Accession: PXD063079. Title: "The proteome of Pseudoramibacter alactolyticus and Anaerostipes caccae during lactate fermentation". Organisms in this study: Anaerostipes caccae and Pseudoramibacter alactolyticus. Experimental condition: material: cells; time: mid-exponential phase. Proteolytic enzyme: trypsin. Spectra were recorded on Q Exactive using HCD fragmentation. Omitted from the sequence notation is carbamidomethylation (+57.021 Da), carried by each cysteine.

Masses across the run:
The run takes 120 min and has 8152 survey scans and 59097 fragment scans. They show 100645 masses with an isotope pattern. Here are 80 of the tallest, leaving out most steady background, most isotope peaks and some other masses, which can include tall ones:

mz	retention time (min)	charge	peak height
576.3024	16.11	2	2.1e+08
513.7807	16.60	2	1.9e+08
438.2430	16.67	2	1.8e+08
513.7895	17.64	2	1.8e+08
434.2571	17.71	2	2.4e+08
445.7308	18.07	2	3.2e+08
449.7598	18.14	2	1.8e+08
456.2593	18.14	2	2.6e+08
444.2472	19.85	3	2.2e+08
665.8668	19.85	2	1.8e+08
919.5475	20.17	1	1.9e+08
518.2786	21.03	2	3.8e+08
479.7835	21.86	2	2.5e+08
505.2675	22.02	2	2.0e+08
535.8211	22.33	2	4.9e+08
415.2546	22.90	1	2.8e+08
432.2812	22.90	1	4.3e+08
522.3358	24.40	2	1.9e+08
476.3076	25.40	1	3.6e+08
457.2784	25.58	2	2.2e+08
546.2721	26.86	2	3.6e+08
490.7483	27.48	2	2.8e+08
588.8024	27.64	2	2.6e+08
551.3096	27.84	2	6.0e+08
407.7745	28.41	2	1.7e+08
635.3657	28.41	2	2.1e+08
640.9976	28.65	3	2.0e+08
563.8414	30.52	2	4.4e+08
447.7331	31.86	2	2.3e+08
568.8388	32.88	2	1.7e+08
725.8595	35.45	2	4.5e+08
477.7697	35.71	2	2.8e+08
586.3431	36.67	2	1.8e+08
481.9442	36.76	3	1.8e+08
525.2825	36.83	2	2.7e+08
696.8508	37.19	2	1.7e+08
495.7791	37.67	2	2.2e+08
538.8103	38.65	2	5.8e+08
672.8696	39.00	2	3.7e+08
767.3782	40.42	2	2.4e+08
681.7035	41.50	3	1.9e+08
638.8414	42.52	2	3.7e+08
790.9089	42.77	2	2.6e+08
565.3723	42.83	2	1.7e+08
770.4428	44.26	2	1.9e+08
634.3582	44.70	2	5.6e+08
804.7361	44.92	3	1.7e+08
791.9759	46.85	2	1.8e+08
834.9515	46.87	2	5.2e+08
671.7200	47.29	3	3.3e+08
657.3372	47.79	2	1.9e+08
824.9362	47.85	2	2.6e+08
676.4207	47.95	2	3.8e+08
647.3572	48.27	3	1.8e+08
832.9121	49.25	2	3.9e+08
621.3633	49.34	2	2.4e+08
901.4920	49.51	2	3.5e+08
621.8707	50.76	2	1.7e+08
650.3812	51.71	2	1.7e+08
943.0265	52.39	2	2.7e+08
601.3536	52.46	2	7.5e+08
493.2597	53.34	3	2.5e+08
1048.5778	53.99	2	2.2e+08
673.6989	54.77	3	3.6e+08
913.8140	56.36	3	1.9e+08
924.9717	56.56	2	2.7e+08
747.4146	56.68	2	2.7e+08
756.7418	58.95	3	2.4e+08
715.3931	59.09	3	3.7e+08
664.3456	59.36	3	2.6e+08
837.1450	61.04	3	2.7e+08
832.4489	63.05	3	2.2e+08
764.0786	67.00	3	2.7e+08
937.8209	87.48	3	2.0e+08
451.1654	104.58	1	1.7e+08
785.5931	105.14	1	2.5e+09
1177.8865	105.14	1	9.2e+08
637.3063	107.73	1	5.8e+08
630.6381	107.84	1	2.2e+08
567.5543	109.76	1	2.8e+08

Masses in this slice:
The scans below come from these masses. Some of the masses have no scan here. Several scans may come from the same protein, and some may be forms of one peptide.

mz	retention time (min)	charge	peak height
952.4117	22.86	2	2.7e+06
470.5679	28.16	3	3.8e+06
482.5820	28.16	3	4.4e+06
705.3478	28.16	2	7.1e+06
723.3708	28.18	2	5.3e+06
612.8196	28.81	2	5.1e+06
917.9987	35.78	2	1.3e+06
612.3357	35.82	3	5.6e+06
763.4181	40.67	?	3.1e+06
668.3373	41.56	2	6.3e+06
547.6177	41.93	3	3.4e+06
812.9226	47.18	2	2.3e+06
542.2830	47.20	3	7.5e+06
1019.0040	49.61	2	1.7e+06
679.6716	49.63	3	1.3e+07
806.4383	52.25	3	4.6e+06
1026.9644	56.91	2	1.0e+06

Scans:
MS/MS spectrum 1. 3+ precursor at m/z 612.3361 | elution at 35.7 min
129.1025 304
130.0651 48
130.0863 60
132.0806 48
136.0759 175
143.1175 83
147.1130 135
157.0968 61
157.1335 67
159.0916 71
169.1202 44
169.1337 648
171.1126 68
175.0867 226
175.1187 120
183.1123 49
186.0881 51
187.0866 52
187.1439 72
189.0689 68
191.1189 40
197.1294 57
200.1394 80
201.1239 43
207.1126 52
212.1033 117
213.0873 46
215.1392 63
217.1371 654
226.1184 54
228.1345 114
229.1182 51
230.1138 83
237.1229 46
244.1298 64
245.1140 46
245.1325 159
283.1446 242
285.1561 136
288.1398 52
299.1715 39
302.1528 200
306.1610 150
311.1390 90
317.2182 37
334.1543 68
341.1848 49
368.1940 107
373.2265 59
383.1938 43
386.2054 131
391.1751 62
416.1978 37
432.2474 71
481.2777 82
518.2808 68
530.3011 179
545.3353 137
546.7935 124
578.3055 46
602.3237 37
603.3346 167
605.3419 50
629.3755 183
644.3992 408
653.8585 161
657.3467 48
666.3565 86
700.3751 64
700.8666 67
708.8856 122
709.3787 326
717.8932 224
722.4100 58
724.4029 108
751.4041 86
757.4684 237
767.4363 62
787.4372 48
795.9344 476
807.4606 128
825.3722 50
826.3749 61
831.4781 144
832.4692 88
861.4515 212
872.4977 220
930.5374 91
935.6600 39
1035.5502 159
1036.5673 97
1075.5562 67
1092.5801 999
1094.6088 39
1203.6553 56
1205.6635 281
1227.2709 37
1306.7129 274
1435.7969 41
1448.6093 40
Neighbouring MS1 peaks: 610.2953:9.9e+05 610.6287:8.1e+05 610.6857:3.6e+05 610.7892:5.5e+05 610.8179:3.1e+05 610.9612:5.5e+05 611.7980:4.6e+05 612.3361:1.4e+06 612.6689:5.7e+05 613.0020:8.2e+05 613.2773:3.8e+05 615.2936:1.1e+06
Hits:
1) IMGVQTIGYDKVNQLR (confidence 0.99)
Matched peaks: {"y1": 175.12, "y4": 530.30, "y5": 629.38, "y6": 757.47, "y7": 872.50, "y8": 1035.55, "y8²⁺": 518.28, "y9": 1092.58, "y9²⁺": 546.79, "y10": 1205.66, "y10²⁺": 603.33, "y11": 1306.71, "y11²⁺": 653.86, "y12²⁺": 717.89, "y14²⁺": 795.93, "y15²⁺": 861.45, "b2": 245.13, "b3": 302.15, "y9-NH3": 1075.56, "y12-H2O²⁺": 708.89, "y12-NH3²⁺": 709.38, "a2": 217.14, "internal-GV-CO": 129.10, "internal-IG-CO": 143.12, "internal-GV": 157.10, "internal-IG": 171.11, "internal-TI-CO": 187.14, "internal-MG": 189.07, "internal-TI-H2O": 197.13, "internal-VQ-CO": 200.14, "internal-QT-H2O": 212.10, "internal-TI": 215.14, "internal-VQ": 228.13, "internal-QT": 230.11, "internal-DK": 244.13, "internal-GVQ": 285.16, "internal-MGV": 288.14, "internal-GVQT": 386.21, "internal-MGVQ": 416.20, "immonium Y": 136.08}

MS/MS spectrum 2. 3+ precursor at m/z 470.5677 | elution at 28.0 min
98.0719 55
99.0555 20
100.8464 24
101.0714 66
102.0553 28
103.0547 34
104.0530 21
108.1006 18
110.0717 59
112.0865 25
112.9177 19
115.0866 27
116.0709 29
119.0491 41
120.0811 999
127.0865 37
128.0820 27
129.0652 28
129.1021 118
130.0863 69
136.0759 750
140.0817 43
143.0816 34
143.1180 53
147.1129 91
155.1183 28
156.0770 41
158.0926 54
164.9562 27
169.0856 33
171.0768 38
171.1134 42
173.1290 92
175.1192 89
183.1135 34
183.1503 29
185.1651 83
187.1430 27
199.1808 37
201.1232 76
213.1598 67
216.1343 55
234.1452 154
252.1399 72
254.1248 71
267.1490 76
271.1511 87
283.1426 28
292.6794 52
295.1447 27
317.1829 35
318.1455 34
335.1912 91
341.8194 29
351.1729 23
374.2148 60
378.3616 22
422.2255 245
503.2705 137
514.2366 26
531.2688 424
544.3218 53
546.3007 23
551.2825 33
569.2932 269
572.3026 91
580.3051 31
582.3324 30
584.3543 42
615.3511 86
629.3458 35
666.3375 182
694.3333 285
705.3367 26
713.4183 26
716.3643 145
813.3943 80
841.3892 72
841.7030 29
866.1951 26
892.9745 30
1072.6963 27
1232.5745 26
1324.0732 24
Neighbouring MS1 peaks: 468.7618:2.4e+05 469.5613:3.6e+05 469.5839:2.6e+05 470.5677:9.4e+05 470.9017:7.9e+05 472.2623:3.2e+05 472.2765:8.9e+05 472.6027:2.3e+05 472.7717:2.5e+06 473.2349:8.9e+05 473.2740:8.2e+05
Hits:
1) NRPYYFFSTSK (confidence 0.99)
Matched peaks: {"y1": 147.11, "y2": 234.15, "y3": 335.19, "y4": 422.23, "y5": 569.29, "y6": 716.36, "b2": 271.15, "b4": 531.27, "b5": 694.33, "y1-H2O": 129.10, "y1-NH3": 130.09, "y2-H2O": 216.13, "y3-H2O": 317.18, "y5-H2O": 551.28, "b2-NH3": 254.12, "b3-NH3": 351.17, "b4-NH3": 514.24, "a4": 503.27, "a5": 666.34, "internal-FF-CO": 267.15, "internal-FF": 295.14, "immonium R-NH3": 112.09, "immonium F": 120.08, "immonium Y": 136.08}

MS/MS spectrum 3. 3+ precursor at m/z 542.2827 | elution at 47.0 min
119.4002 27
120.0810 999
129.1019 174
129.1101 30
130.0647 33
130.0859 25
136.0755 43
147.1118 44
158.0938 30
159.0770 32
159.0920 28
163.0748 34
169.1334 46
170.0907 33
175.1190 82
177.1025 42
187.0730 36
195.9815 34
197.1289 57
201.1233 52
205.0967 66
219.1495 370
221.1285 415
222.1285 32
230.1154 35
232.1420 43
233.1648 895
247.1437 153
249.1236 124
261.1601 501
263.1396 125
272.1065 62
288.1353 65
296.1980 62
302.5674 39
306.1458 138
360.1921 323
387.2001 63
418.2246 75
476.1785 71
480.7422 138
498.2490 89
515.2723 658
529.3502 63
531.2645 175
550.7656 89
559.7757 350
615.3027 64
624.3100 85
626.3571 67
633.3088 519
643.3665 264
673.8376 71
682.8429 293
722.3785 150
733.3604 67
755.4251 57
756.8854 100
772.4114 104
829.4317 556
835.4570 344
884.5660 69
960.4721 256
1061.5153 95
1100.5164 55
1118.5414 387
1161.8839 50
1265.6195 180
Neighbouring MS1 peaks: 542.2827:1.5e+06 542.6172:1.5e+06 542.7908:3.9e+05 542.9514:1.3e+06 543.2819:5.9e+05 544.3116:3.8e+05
Hits:
1) LFVFGTMGEKPWGR (confidence 0.99)
Matched peaks: {"y1": 175.12, "y2": 232.14, "y3": 418.22, "y4": 515.27, "y5": 643.37, "y6": 772.41, "y7": 829.43, "y8": 960.47, "y8²⁺": 480.74, "y9": 1061.52, "y9²⁺": 531.26, "y10": 1118.54, "y10²⁺": 559.78, "y11": 1265.62, "y11²⁺": 633.31, "y12²⁺": 682.84, "b2": 261.16, "y1-NH3": 158.09, "y4-NH3": 498.25, "y10-H2O²⁺": 550.77, "y11-H2O²⁺": 624.31, "y12-H2O²⁺": 673.84, "a2": 233.16, "internal-GT": 159.08, "internal-FG-CO": 177.10, "internal-GE": 187.07, "internal-FG": 205.10, "internal-FV-CO": 219.15, "internal-FV": 247.14, "internal-FGT-H2O": 288.14, "internal-FGT": 306.15, "immonium F": 120.08, "immonium W": 159.09}

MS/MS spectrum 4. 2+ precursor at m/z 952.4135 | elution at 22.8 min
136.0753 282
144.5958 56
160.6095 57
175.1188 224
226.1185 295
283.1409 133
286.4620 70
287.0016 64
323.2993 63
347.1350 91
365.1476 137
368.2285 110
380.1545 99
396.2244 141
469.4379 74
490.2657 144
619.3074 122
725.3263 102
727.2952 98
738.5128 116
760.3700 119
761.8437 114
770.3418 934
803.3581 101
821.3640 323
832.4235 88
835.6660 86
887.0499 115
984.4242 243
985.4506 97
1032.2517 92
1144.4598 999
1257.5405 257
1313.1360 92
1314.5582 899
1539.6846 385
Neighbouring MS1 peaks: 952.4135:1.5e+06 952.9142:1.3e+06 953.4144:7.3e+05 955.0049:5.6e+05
Hits:
1) YSNPQGICYSDETVDR (confidence 0.99)
Matched peaks: {"y1": 175.12, "y4": 490.27, "y5": 619.31, "y7": 821.36, "y8": 984.42, "y9": 1144.46, "y10": 1257.54, "y11": 1314.56, "y13": 1539.68, "y13²⁺": 770.34, "b3": 365.15, "b7": 760.37, "y7-H2O": 803.36, "b3-H2O": 347.14, "internal-PQ": 226.12, "internal-PQG": 283.14, "internal-PQGI": 396.22, "immonium Y": 136.08}

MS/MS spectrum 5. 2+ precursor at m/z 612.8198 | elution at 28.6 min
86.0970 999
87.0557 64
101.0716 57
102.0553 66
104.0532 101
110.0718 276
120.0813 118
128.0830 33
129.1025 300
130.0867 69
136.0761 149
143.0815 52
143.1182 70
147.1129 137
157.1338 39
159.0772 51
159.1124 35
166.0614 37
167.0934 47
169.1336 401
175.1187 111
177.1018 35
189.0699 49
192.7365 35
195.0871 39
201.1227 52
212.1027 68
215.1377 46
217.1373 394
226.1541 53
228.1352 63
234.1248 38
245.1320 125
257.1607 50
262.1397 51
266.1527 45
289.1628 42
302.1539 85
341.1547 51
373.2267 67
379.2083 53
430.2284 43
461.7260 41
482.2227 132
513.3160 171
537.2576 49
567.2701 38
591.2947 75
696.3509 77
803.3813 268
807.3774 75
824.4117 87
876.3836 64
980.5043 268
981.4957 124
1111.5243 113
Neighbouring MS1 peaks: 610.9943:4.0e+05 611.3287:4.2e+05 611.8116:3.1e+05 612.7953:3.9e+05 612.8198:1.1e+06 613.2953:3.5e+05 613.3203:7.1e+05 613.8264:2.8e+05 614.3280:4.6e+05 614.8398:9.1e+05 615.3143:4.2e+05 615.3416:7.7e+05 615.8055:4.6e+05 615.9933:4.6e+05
Against scan 1, the neutral mass is about 610.36 Da lighter. Shared peaks include scan 1's b2 and b3. Shifted by that mass: that scan's y7 to 262.14 (y2 here), y9 to 482.22 (y4 here), y11 to 696.35 (y6 here).
Hits:
1) IMGVQTIGYDK (confidence 0.99)
Matched peaks: {"y1": 147.11, "y2": 262.14, "y4": 482.22, "y6": 696.35, "y7": 824.41, "y9": 980.50, "b2": 245.13, "b3": 302.15, "y1-H2O": 129.10, "y1-NH3": 130.09, "y7-NH3": 807.38, "a2": 217.14, "internal-MG": 189.07, "internal-TI": 215.14, "internal-VQ": 228.14, "immonium L/I": 86.10, "immonium Q": 101.07, "immonium M": 104.05, "immonium Y": 136.08}

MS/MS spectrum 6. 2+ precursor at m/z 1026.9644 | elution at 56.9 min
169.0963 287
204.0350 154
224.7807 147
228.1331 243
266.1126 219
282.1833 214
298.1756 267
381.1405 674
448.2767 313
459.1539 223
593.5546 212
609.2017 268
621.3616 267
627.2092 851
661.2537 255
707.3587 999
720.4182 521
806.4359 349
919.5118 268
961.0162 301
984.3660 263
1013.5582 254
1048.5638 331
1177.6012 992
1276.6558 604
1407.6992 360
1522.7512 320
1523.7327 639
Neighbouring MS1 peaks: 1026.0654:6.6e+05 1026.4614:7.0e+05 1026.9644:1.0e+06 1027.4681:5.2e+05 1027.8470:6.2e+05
Hits:
1) EGPDMDMVEELVGSDTSIK with an M+1 precursor (confidence 0.99)
Matched peaks: {"y4": 448.28, "y7": 707.36, "y8": 806.44, "y9": 919.51, "y10": 1048.56, "y11": 1177.60, "y12": 1276.66, "y13": 1407.70, "y14": 1522.75, "b3-H2O": 266.11, "b4-H2O": 381.14, "b6-H2O": 627.21, "internal-PDMD": 459.15}

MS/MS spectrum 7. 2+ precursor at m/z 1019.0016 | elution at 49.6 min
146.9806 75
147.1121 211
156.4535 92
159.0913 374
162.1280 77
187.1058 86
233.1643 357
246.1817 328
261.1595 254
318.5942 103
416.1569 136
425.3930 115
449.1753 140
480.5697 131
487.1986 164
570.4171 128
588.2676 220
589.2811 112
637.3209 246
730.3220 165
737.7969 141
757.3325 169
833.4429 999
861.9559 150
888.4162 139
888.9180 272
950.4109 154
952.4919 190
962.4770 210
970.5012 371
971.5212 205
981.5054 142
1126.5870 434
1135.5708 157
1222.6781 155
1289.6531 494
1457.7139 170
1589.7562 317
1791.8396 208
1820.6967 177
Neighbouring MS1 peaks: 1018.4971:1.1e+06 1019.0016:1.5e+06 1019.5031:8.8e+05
Hits:
1) IFWDNAYGVHPVFEDVK with an M+1 precursor (confidence 0.99)
Matched peaks: {"y1": 147.11, "y2": 246.18, "y5": 637.32, "y7": 833.44, "y8": 970.50, "y10": 1126.59, "y11": 1289.65, "y14": 1589.76, "y15²⁺": 888.42, "b2": 261.16, "y8-H2O": 952.49, "y13-NH3": 1457.71, "b6-NH3": 730.32, "b8-NH3": 950.41, "a2": 233.16, "internal-WDN": 416.16, "internal-PVFED": 588.27, "immonium W": 159.09, "y15²⁺ isotope": 888.92}

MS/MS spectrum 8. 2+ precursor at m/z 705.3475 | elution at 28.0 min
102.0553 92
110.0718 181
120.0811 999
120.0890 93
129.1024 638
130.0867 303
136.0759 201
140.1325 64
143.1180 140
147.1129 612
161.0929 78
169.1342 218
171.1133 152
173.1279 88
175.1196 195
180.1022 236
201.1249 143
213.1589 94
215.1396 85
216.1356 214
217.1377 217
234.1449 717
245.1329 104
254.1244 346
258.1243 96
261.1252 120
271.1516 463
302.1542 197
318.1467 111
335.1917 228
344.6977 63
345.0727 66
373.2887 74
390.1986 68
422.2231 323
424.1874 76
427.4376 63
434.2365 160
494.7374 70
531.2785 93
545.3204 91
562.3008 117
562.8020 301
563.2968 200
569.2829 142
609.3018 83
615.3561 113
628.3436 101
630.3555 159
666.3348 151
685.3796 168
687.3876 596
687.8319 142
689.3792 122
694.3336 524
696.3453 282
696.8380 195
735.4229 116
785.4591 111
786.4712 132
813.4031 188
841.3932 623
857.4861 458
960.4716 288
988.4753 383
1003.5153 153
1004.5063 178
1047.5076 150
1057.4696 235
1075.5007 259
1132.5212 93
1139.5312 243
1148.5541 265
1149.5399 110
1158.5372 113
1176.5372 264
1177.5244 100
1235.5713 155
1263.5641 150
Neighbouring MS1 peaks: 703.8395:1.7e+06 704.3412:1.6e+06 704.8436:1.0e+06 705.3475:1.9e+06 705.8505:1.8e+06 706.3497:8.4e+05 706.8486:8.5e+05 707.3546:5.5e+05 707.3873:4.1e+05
The same neutral mass as scan 2, at another charge and at about the same time. Shared peaks include scan 2's b2, b5, y1, y2, y3, y4 and y5.
Hits:
1) NRPYYFFSTSK (confidence 0.99)
Matched peaks: {"y1": 147.11, "y2": 234.14, "y3": 335.19, "y4": 422.22, "y5": 569.28, "y9": 1139.53, "b2": 271.15, "b5": 694.33, "b6": 841.39, "b7": 988.48, "b7²⁺": 494.74, "b8": 1075.50, "b9": 1176.54, "b10": 1263.56, "y1-H2O": 129.10, "y1-NH3": 130.09, "y2-H2O": 216.14, "b2-NH3": 254.12, "b8-H2O": 1057.47, "b9-H2O": 1158.54, "a5": 666.33, "a6": 813.40, "a7": 960.47, "a8": 1047.51, "a9": 1148.55, "parent-H2O²⁺": 696.35, "parent-NH3²⁺": 696.84, "internal-PY": 261.13, "internal-PYY": 424.19, "immonium F": 120.08, "immonium Y": 136.08}

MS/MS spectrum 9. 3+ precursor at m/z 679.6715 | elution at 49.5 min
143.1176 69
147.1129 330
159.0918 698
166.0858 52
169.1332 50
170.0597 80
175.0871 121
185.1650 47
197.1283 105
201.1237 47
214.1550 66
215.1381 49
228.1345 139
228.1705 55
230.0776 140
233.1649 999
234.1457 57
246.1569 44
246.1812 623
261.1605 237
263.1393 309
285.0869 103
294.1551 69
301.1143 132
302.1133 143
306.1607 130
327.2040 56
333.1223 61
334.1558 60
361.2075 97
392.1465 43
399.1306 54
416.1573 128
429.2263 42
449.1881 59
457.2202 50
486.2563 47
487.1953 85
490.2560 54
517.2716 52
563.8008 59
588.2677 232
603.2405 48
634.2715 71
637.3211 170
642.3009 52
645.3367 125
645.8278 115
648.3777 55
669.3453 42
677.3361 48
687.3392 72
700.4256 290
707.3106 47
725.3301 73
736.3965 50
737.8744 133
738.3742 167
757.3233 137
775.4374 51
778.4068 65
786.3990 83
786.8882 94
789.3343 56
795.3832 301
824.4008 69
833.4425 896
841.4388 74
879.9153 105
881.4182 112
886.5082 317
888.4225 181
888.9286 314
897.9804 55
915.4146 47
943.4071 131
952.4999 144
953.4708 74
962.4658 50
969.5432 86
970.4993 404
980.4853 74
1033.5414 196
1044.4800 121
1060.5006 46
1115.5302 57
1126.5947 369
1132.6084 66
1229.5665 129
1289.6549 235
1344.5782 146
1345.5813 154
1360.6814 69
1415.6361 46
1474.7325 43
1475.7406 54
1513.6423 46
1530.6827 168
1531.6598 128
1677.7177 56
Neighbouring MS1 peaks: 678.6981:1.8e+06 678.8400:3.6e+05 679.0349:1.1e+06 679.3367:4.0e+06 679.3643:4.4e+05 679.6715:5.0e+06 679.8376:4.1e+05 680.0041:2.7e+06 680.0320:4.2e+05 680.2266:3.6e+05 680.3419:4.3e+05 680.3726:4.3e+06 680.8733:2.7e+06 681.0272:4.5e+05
Hits:
1) IFWDNAYGVHPVFEDVK with an M+1 precursor (confidence 0.99)
Matched peaks: {"y1": 147.11, "y2": 246.18, "y3": 361.21, "y4": 490.26, "y5": 637.32, "y6": 736.40, "y7": 833.44, "y8": 970.50, "y10": 1126.59, "y10²⁺": 563.80, "y11": 1289.65, "y11²⁺": 645.34, "y12": 1360.68, "y13": 1474.73, "y13²⁺": 737.87, "y14²⁺": 795.38, "y15²⁺": 888.42, "b2": 261.16, "y2-H2O": 228.17, "y8-H2O": 952.50, "y8-NH3": 953.47, "y15-NH3²⁺": 879.92, "b3-H2O": 429.23, "b11-NH3²⁺": 642.30, "a2": 233.16, "internal-PV-CO": 169.13, "internal-PV": 197.13, "internal-DN": 230.08, "internal-GVH": 294.16, "internal-DNA": 301.11, "internal-WD": 302.11, "internal-FW-CO": 306.16, "internal-FW": 334.16, "internal-FED": 392.15, "internal-WDN": 416.16, "internal-YGVH": 457.22, "internal-WDNA": 487.20, "internal-PVFED": 588.27, "internal-PVFEDV": 687.34, "immonium W": 159.09, "y13²⁺ isotope": 738.37, "y15²⁺ isotope": 888.93, "y13 isotope": 1475.74}

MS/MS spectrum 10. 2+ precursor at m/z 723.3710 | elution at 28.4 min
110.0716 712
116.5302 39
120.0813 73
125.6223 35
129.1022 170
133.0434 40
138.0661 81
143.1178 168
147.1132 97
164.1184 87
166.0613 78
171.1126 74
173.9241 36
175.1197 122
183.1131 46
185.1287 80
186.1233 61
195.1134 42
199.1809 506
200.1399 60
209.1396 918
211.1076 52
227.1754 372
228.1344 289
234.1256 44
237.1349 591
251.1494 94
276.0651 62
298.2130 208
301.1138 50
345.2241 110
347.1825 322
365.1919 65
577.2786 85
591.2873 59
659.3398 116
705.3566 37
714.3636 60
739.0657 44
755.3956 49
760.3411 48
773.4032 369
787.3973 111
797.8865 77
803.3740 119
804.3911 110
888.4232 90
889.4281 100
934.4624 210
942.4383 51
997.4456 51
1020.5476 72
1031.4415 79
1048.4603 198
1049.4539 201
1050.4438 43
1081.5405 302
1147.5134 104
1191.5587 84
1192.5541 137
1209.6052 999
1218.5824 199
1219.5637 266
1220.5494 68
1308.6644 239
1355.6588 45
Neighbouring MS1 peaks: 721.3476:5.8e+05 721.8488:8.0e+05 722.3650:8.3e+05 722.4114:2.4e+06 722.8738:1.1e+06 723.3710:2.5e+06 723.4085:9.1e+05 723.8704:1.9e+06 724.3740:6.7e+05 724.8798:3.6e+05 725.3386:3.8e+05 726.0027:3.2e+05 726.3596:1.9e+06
Hits:
1) HVQFFQNAEGLR (confidence 0.99)
Matched peaks: {"y1": 175.12, "y3": 345.22, "y8": 934.46, "y9": 1081.54, "y10": 1209.61, "y11": 1308.66, "b2": 237.13, "b3": 365.19, "b5": 659.34, "b6": 787.40, "y10-NH3": 1192.55, "b3-H2O": 347.18, "a2": 209.14, "parent-H2O²⁺": 714.36, "internal-GL-CO": 143.12, "internal-GL": 171.11, "internal-VQ-CO": 200.14, "internal-VQ": 228.13, "immonium H": 110.07, "immonium F": 120.08}

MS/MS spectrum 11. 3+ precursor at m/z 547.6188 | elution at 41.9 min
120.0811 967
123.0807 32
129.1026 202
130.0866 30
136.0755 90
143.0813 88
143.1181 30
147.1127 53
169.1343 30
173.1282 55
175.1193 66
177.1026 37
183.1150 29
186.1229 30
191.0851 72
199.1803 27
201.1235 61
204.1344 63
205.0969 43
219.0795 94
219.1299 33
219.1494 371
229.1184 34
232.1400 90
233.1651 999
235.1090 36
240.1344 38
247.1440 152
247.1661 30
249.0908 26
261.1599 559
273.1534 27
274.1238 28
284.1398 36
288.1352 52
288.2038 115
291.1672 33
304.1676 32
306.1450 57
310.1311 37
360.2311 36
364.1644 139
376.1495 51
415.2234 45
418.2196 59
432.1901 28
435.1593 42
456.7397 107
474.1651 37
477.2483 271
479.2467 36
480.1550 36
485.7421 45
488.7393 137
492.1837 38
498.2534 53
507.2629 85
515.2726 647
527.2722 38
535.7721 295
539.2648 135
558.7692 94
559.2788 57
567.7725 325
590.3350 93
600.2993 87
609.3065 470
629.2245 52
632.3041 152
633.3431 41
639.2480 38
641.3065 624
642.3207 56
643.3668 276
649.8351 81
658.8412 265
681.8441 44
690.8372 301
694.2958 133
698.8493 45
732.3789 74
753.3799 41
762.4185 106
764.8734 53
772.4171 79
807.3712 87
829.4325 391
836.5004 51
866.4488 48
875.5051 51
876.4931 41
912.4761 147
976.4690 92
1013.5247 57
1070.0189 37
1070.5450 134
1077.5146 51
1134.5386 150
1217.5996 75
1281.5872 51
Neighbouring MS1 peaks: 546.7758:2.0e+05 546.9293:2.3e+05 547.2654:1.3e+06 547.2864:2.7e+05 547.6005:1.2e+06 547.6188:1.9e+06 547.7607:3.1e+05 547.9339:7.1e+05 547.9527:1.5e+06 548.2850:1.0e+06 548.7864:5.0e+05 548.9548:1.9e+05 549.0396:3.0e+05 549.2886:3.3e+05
Against scan 3, this peptide measures about 16.01 Da heavier. Shared peaks include that scan's b2, y1, y2, y3, y4, y5, y6 and y7. Moved by the same mass, divided by the ion's charge: that scan's y8 to 976.47, y8²⁺ to 488.74, y9 to 1077.51, y9²⁺ to 539.26, y10 to 1134.54.
Hits:
1) LFVFGTM(+15.99)GEKPWGR (confidence 0.90)
Matched peaks: {"y1": 175.12, "y2": 232.14, "y3": 418.22, "y4": 515.27, "y5": 643.37, "y6": 772.42, "y7": 829.43, "y7²⁺": 415.22, "y8": 976.47, "y8²⁺": 488.74, "y9": 1077.51, "y9²⁺": 539.26, "y10": 1134.54, "y10²⁺": 567.77, "y11²⁺": 641.31, "y12²⁺": 690.84, "b2": 261.16, "b3": 360.23, "y8-CH4SO": 912.48, "y8-CH4SO²⁺": 456.74, "y9-CH4SO²⁺": 507.26, "y10-CH4SO": 1070.55, "y10-CH4SO²⁺": 535.77, "y10-H2O²⁺": 558.77, "y11-CH4SO": 1217.60, "y11-CH4SO²⁺": 609.31, "y11-H2O²⁺": 632.30, "y12-CH4SO²⁺": 658.84, "a2": 233.17, "internal-FG-CO": 177.10, "internal-FG": 205.10, "internal-FV-CO": 219.15, "internal-FV": 247.14, "internal-TM(+15.99)": 249.09, "internal-PW": 284.14, "internal-FGT-H2O": 288.14, "internal-VFG": 304.17, "internal-FGT": 306.15, "immonium F": 120.08}

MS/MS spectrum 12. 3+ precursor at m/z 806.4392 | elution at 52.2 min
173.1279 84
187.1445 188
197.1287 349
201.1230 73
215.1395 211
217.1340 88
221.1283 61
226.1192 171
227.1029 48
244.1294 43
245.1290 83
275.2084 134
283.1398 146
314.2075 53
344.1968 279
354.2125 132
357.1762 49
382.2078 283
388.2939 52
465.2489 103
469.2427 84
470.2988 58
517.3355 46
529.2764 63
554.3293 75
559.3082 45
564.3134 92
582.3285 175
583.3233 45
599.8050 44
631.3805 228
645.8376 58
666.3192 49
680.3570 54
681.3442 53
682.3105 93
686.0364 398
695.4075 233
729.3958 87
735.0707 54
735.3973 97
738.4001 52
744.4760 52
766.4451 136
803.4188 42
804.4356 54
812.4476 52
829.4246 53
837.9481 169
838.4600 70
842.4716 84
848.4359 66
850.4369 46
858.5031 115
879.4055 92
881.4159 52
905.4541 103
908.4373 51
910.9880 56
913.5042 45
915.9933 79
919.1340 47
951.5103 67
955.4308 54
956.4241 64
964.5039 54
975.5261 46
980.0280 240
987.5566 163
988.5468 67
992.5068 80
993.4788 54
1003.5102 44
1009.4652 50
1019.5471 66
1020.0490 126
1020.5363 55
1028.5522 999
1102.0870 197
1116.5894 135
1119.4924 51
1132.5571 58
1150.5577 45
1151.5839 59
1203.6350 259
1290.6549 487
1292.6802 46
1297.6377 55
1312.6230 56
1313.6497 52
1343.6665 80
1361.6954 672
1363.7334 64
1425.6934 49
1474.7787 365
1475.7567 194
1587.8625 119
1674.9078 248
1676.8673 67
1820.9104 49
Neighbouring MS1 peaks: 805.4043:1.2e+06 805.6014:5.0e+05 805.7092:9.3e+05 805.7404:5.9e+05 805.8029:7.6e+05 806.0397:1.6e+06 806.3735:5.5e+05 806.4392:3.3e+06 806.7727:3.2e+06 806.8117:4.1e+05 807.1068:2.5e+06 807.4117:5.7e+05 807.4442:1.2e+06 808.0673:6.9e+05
Hits:
1) ITFPGAGVSLIASSEENINEIKK (confidence 0.99)
Matched peaks: {"y2": 275.21, "y3": 388.29, "y4": 517.34, "y5": 631.38, "y6": 744.48, "y7": 858.50, "y8": 987.56, "y9": 1116.59, "y10": 1203.64, "y11": 1290.65, "y11²⁺": 645.84, "y12": 1361.70, "y12²⁺": 681.34, "y13": 1474.78, "y14": 1587.86, "y15": 1674.91, "y15²⁺": 837.95, "y17²⁺": 915.99, "y18²⁺": 951.51, "y19²⁺": 980.03, "y20²⁺": 1028.55, "y20³⁺": 686.04, "y21²⁺": 1102.09, "b2": 215.14, "y12-H2O": 1343.67, "y15-NH3²⁺": 829.42, "y20-H2O²⁺": 1019.55, "y20-NH3²⁺": 1020.05, "b2-H2O": 197.13, "b3-H2O": 344.20, "a2": 187.14, "internal-SL-CO": 173.13, "internal-SL": 201.12, "internal-FP-CO": 217.13, "internal-PGA": 226.12, "internal-GVS": 244.13, "internal-FP": 245.13, "internal-PGAG": 283.14, "internal-SLI": 314.21, "internal-ENI": 357.18, "internal-PGAGV": 382.21, "internal-PGAGVS": 469.24}

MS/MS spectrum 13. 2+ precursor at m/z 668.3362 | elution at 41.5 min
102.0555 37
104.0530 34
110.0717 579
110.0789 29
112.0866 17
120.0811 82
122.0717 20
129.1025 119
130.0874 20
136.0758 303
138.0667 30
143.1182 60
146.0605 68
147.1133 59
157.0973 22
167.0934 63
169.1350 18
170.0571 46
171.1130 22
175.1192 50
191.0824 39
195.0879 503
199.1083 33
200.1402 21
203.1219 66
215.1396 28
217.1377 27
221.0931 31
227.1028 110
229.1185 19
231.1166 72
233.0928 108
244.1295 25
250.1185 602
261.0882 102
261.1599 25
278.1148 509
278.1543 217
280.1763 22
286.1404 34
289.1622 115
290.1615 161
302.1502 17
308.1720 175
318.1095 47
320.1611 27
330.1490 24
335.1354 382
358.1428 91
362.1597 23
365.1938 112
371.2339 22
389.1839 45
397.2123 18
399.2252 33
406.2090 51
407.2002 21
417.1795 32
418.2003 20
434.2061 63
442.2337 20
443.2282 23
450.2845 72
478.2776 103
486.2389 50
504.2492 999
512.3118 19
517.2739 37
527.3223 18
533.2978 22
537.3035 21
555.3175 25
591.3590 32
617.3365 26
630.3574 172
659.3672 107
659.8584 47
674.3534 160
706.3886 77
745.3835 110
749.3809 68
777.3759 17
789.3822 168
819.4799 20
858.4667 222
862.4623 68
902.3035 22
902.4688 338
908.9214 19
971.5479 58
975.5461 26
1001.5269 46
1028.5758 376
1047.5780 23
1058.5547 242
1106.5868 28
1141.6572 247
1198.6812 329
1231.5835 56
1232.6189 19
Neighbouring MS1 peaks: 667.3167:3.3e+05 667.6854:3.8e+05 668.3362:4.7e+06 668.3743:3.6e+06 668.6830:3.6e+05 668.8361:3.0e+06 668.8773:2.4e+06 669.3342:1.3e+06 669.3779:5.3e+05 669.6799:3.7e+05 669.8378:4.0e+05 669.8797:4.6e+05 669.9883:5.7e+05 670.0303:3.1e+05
Hits:
1) NYGVLDGIPEMK (confidence 0.99)
Matched peaks: {"y1": 147.11, "y2": 278.15, "y3": 407.20, "y4": 504.25, "y5": 617.34, "y6": 674.35, "y7": 789.38, "y8": 902.47, "y9": 1001.53, "y10": 1058.55, "b2": 278.11, "b3": 335.14, "b4": 434.21, "y1-H2O": 129.10, "y1-NH3": 130.09, "y3-H2O": 389.18, "y4-H2O": 486.24, "y8-NH3²⁺": 443.23, "b2-NH3": 261.09, "b3-NH3": 318.11, "b4-NH3": 417.18, "a2": 250.12, "a4": 406.21, "internal-GI-CO": 143.12, "internal-GV": 157.10, "internal-GI": 171.11, "internal-PE-CO": 199.11, "internal-YG": 221.09, "internal-PE": 227.10, "internal-LD": 229.12, "internal-LDG": 286.14, "internal-YGV": 320.16, "internal-PEM": 358.14, "internal-GIPE": 397.21, "internal-LDGI": 399.23, "immonium E": 102.06, "immonium M": 104.05, "immonium Y": 136.08}
Further peaks fit a co-eluting peptide: HGIGIIDIVENR [z=2] - y1 175.12, b2 195.09, y2 289.16, b3 308.17, b4 365.19, b5 478.28, y4 517.27, b6 591.36, y5 630.36, b7 706.39, y6 745.38, b8 819.48, y7 858.47, y9 1028.58, y10 1141.66, y11 1198.68

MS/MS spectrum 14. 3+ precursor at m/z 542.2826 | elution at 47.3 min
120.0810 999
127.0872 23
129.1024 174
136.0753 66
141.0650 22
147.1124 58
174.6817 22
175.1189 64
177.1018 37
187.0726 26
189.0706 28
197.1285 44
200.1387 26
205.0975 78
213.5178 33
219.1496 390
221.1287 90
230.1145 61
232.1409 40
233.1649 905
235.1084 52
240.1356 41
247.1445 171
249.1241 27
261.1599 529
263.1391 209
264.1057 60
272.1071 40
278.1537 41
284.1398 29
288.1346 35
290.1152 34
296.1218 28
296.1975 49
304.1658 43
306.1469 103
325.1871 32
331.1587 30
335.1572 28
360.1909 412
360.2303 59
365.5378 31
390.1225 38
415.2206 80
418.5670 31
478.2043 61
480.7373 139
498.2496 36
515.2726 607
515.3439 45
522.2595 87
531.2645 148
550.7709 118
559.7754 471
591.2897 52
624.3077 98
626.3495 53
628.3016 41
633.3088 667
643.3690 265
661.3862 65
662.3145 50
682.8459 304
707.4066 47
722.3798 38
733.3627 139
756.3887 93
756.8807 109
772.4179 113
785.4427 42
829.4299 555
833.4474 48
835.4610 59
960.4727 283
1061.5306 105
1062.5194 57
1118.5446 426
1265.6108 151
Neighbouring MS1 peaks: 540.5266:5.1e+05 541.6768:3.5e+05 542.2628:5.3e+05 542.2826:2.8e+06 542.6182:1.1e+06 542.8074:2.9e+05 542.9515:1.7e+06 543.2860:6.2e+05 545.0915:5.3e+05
The same precursor as scan 3 and at about the same time. Recurring here: scan 3's y8²⁺, y9, y9²⁺, y10, y10²⁺, y11, y11²⁺ and y12²⁺.
Hits:
1) LFVFGTMGEKPWGR (confidence 0.99)
Matched peaks: {"y1": 175.12, "y2": 232.14, "y4": 515.27, "y5": 643.37, "y6": 772.42, "y7": 829.43, "y7²⁺": 415.22, "y8": 960.47, "y8²⁺": 480.74, "y9": 1061.53, "y9²⁺": 531.26, "y10": 1118.54, "y10²⁺": 559.78, "y11": 1265.61, "y11²⁺": 633.31, "y12²⁺": 682.85, "b2": 261.16, "b3": 360.23, "y4-NH3": 498.25, "y9-H2O²⁺": 522.26, "y10-H2O²⁺": 550.77, "y11-H2O²⁺": 624.31, "a2": 233.16, "internal-FG-CO": 177.10, "internal-GE": 187.07, "internal-MG": 189.07, "internal-FG": 205.10, "internal-FV-CO": 219.15, "internal-FV": 247.14, "internal-GTM-H2O": 272.11, "internal-PW": 284.14, "internal-FGT-H2O": 288.13, "internal-GTM": 290.12, "internal-VFG": 304.17, "internal-FGT": 306.15, "immonium F": 120.08}

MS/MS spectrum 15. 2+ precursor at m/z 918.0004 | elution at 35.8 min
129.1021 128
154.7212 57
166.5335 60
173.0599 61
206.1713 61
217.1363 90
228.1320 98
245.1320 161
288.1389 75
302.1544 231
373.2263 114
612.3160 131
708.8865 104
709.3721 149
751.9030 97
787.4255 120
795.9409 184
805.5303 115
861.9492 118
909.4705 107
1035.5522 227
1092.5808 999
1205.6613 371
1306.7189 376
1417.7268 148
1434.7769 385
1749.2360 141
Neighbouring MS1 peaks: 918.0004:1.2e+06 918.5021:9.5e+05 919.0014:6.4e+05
Same neutral mass as scan 1, in a different charge state and at about the same time. Recurring here: that scan's b2, b3, y8, y9, y10, y11 and y14²⁺.
Hits:
1) IMGVQTIGYDKVNQLR (confidence 0.90)
Matched peaks: {"y8": 1035.55, "y9": 1092.58, "y10": 1205.66, "y11": 1306.72, "y12": 1434.78, "y14²⁺": 795.94, "b2": 245.13, "b3": 302.15, "y12-NH3": 1417.73, "y12-H2O²⁺": 708.89, "y12-NH3²⁺": 709.37, "y14-NH3²⁺": 787.43, "b6-H2O": 612.32, "a2": 217.14, "parent-NH3²⁺": 909.47, "internal-MGV": 288.14}

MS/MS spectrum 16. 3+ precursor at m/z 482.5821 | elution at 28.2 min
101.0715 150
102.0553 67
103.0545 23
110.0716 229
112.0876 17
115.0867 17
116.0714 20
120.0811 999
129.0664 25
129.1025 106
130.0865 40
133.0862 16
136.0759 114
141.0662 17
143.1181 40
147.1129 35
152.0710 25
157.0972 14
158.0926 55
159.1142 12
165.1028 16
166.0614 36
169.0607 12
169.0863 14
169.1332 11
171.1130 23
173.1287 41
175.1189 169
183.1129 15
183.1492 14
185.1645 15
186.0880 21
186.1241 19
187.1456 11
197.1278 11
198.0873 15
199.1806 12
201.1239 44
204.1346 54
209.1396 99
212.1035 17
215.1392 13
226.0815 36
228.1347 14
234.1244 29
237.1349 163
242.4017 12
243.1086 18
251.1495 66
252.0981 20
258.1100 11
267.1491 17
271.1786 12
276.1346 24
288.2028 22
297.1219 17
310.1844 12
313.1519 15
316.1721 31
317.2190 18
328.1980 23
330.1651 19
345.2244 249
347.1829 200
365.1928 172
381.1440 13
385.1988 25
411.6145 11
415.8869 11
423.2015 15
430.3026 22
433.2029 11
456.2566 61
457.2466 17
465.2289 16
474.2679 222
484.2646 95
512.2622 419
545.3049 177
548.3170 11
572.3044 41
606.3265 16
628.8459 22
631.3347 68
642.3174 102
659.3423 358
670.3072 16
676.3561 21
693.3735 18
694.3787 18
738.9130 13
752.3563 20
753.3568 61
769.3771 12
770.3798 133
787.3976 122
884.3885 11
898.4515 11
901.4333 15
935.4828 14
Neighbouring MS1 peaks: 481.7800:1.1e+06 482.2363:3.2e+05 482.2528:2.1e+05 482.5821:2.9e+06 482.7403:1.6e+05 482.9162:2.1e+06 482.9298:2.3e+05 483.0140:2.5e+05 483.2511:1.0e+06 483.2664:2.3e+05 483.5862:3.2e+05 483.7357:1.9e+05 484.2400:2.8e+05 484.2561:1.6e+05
The same neutral mass as scan 10, at another charge and at about the same time. The peaks in common include that scan's b2, b3, b6, y1 and y3.
Hits:
1) HVQFFQNAEGLR (confidence 0.99)
Matched peaks: {"y1": 175.12, "y2": 288.20, "y3": 345.22, "y4": 474.27, "y5": 545.30, "b2": 237.13, "b3": 365.19, "b4": 512.26, "b5²⁺": 330.17, "b6": 787.40, "b7": 901.43, "y1-NH3": 158.09, "y2-NH3": 271.18, "y3-NH3": 328.20, "y4-H2O": 456.26, "y6-NH3": 642.32, "y7-NH3": 770.38, "b3-H2O": 347.18, "b6-H2O": 769.38, "a2": 209.14, "a4": 484.26, "internal-GL-CO": 143.12, "internal-GL": 171.11, "internal-NA": 186.09, "internal-VQ": 228.13, "internal-QN": 243.11, "internal-AEG": 258.11, "internal-QF": 276.13, "internal-QFF": 423.20, "immonium Q": 101.07, "immonium E": 102.06, "immonium H": 110.07, "immonium R-NH3": 112.09, "immonium F": 120.08}

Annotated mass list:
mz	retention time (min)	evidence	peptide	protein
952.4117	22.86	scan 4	YSNPQGICYSDETVDR	Aminotransferase (B0MEA7)
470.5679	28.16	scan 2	NRPYYFFSTSK	Aminotransferase (B0MEA7)
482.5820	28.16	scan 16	HVQFFQNAEGLR	Aminotransferase (B0MEA7)
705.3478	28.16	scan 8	NRPYYFFSTSK	Aminotransferase (B0MEA7)
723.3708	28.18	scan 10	HVQFFQNAEGLR	Aminotransferase (B0MEA7)
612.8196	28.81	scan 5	IMGVQTIGYDK	Aminotransferase (B0MEA7)
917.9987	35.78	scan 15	IMGVQTIGYDKVNQLR	Aminotransferase (B0MEA7)
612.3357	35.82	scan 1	IMGVQTIGYDKVNQLR	Aminotransferase (B0MEA7)
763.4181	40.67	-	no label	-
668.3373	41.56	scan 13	NYGVLDGIPEMK	Aminotransferase (B0MEA7)
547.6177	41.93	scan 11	LFVFGTM(+15.99)GEKPWGR	Aminotransferase (B0MEA7)
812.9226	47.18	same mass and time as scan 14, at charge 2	LFVFGTMGEKPWGR	Aminotransferase (B0MEA7)
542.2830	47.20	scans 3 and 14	LFVFGTMGEKPWGR	Aminotransferase (B0MEA7)
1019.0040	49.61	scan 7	IFWDNAYGVHPVFEDVK with an M+1 precursor	Aminotransferase (B0MEA7)
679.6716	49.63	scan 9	IFWDNAYGVHPVFEDVK with an M+1 precursor	Aminotransferase (B0MEA7)
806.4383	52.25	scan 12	ITFPGAGVSLIASSEENINEIKK	Aminotransferase (B0MEA7)
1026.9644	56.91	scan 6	EGPDMDMVEELVGSDTSIK with an M+1 precursor	Aminotransferase (B0MEA7)

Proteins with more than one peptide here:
- Scans 1, 2, 3, 4, 5, 6, 7, 8, 9, 10, 11, 12, 13, 14, 15 and 16: 10 peptides of Aminotransferase (ANACAC_01902, B0MEA7, Anaerostipes caccae). These scans cover residues 78-89, 121-134, 169-187, 195-210, 223-239 and 254-315 of its 432 residues.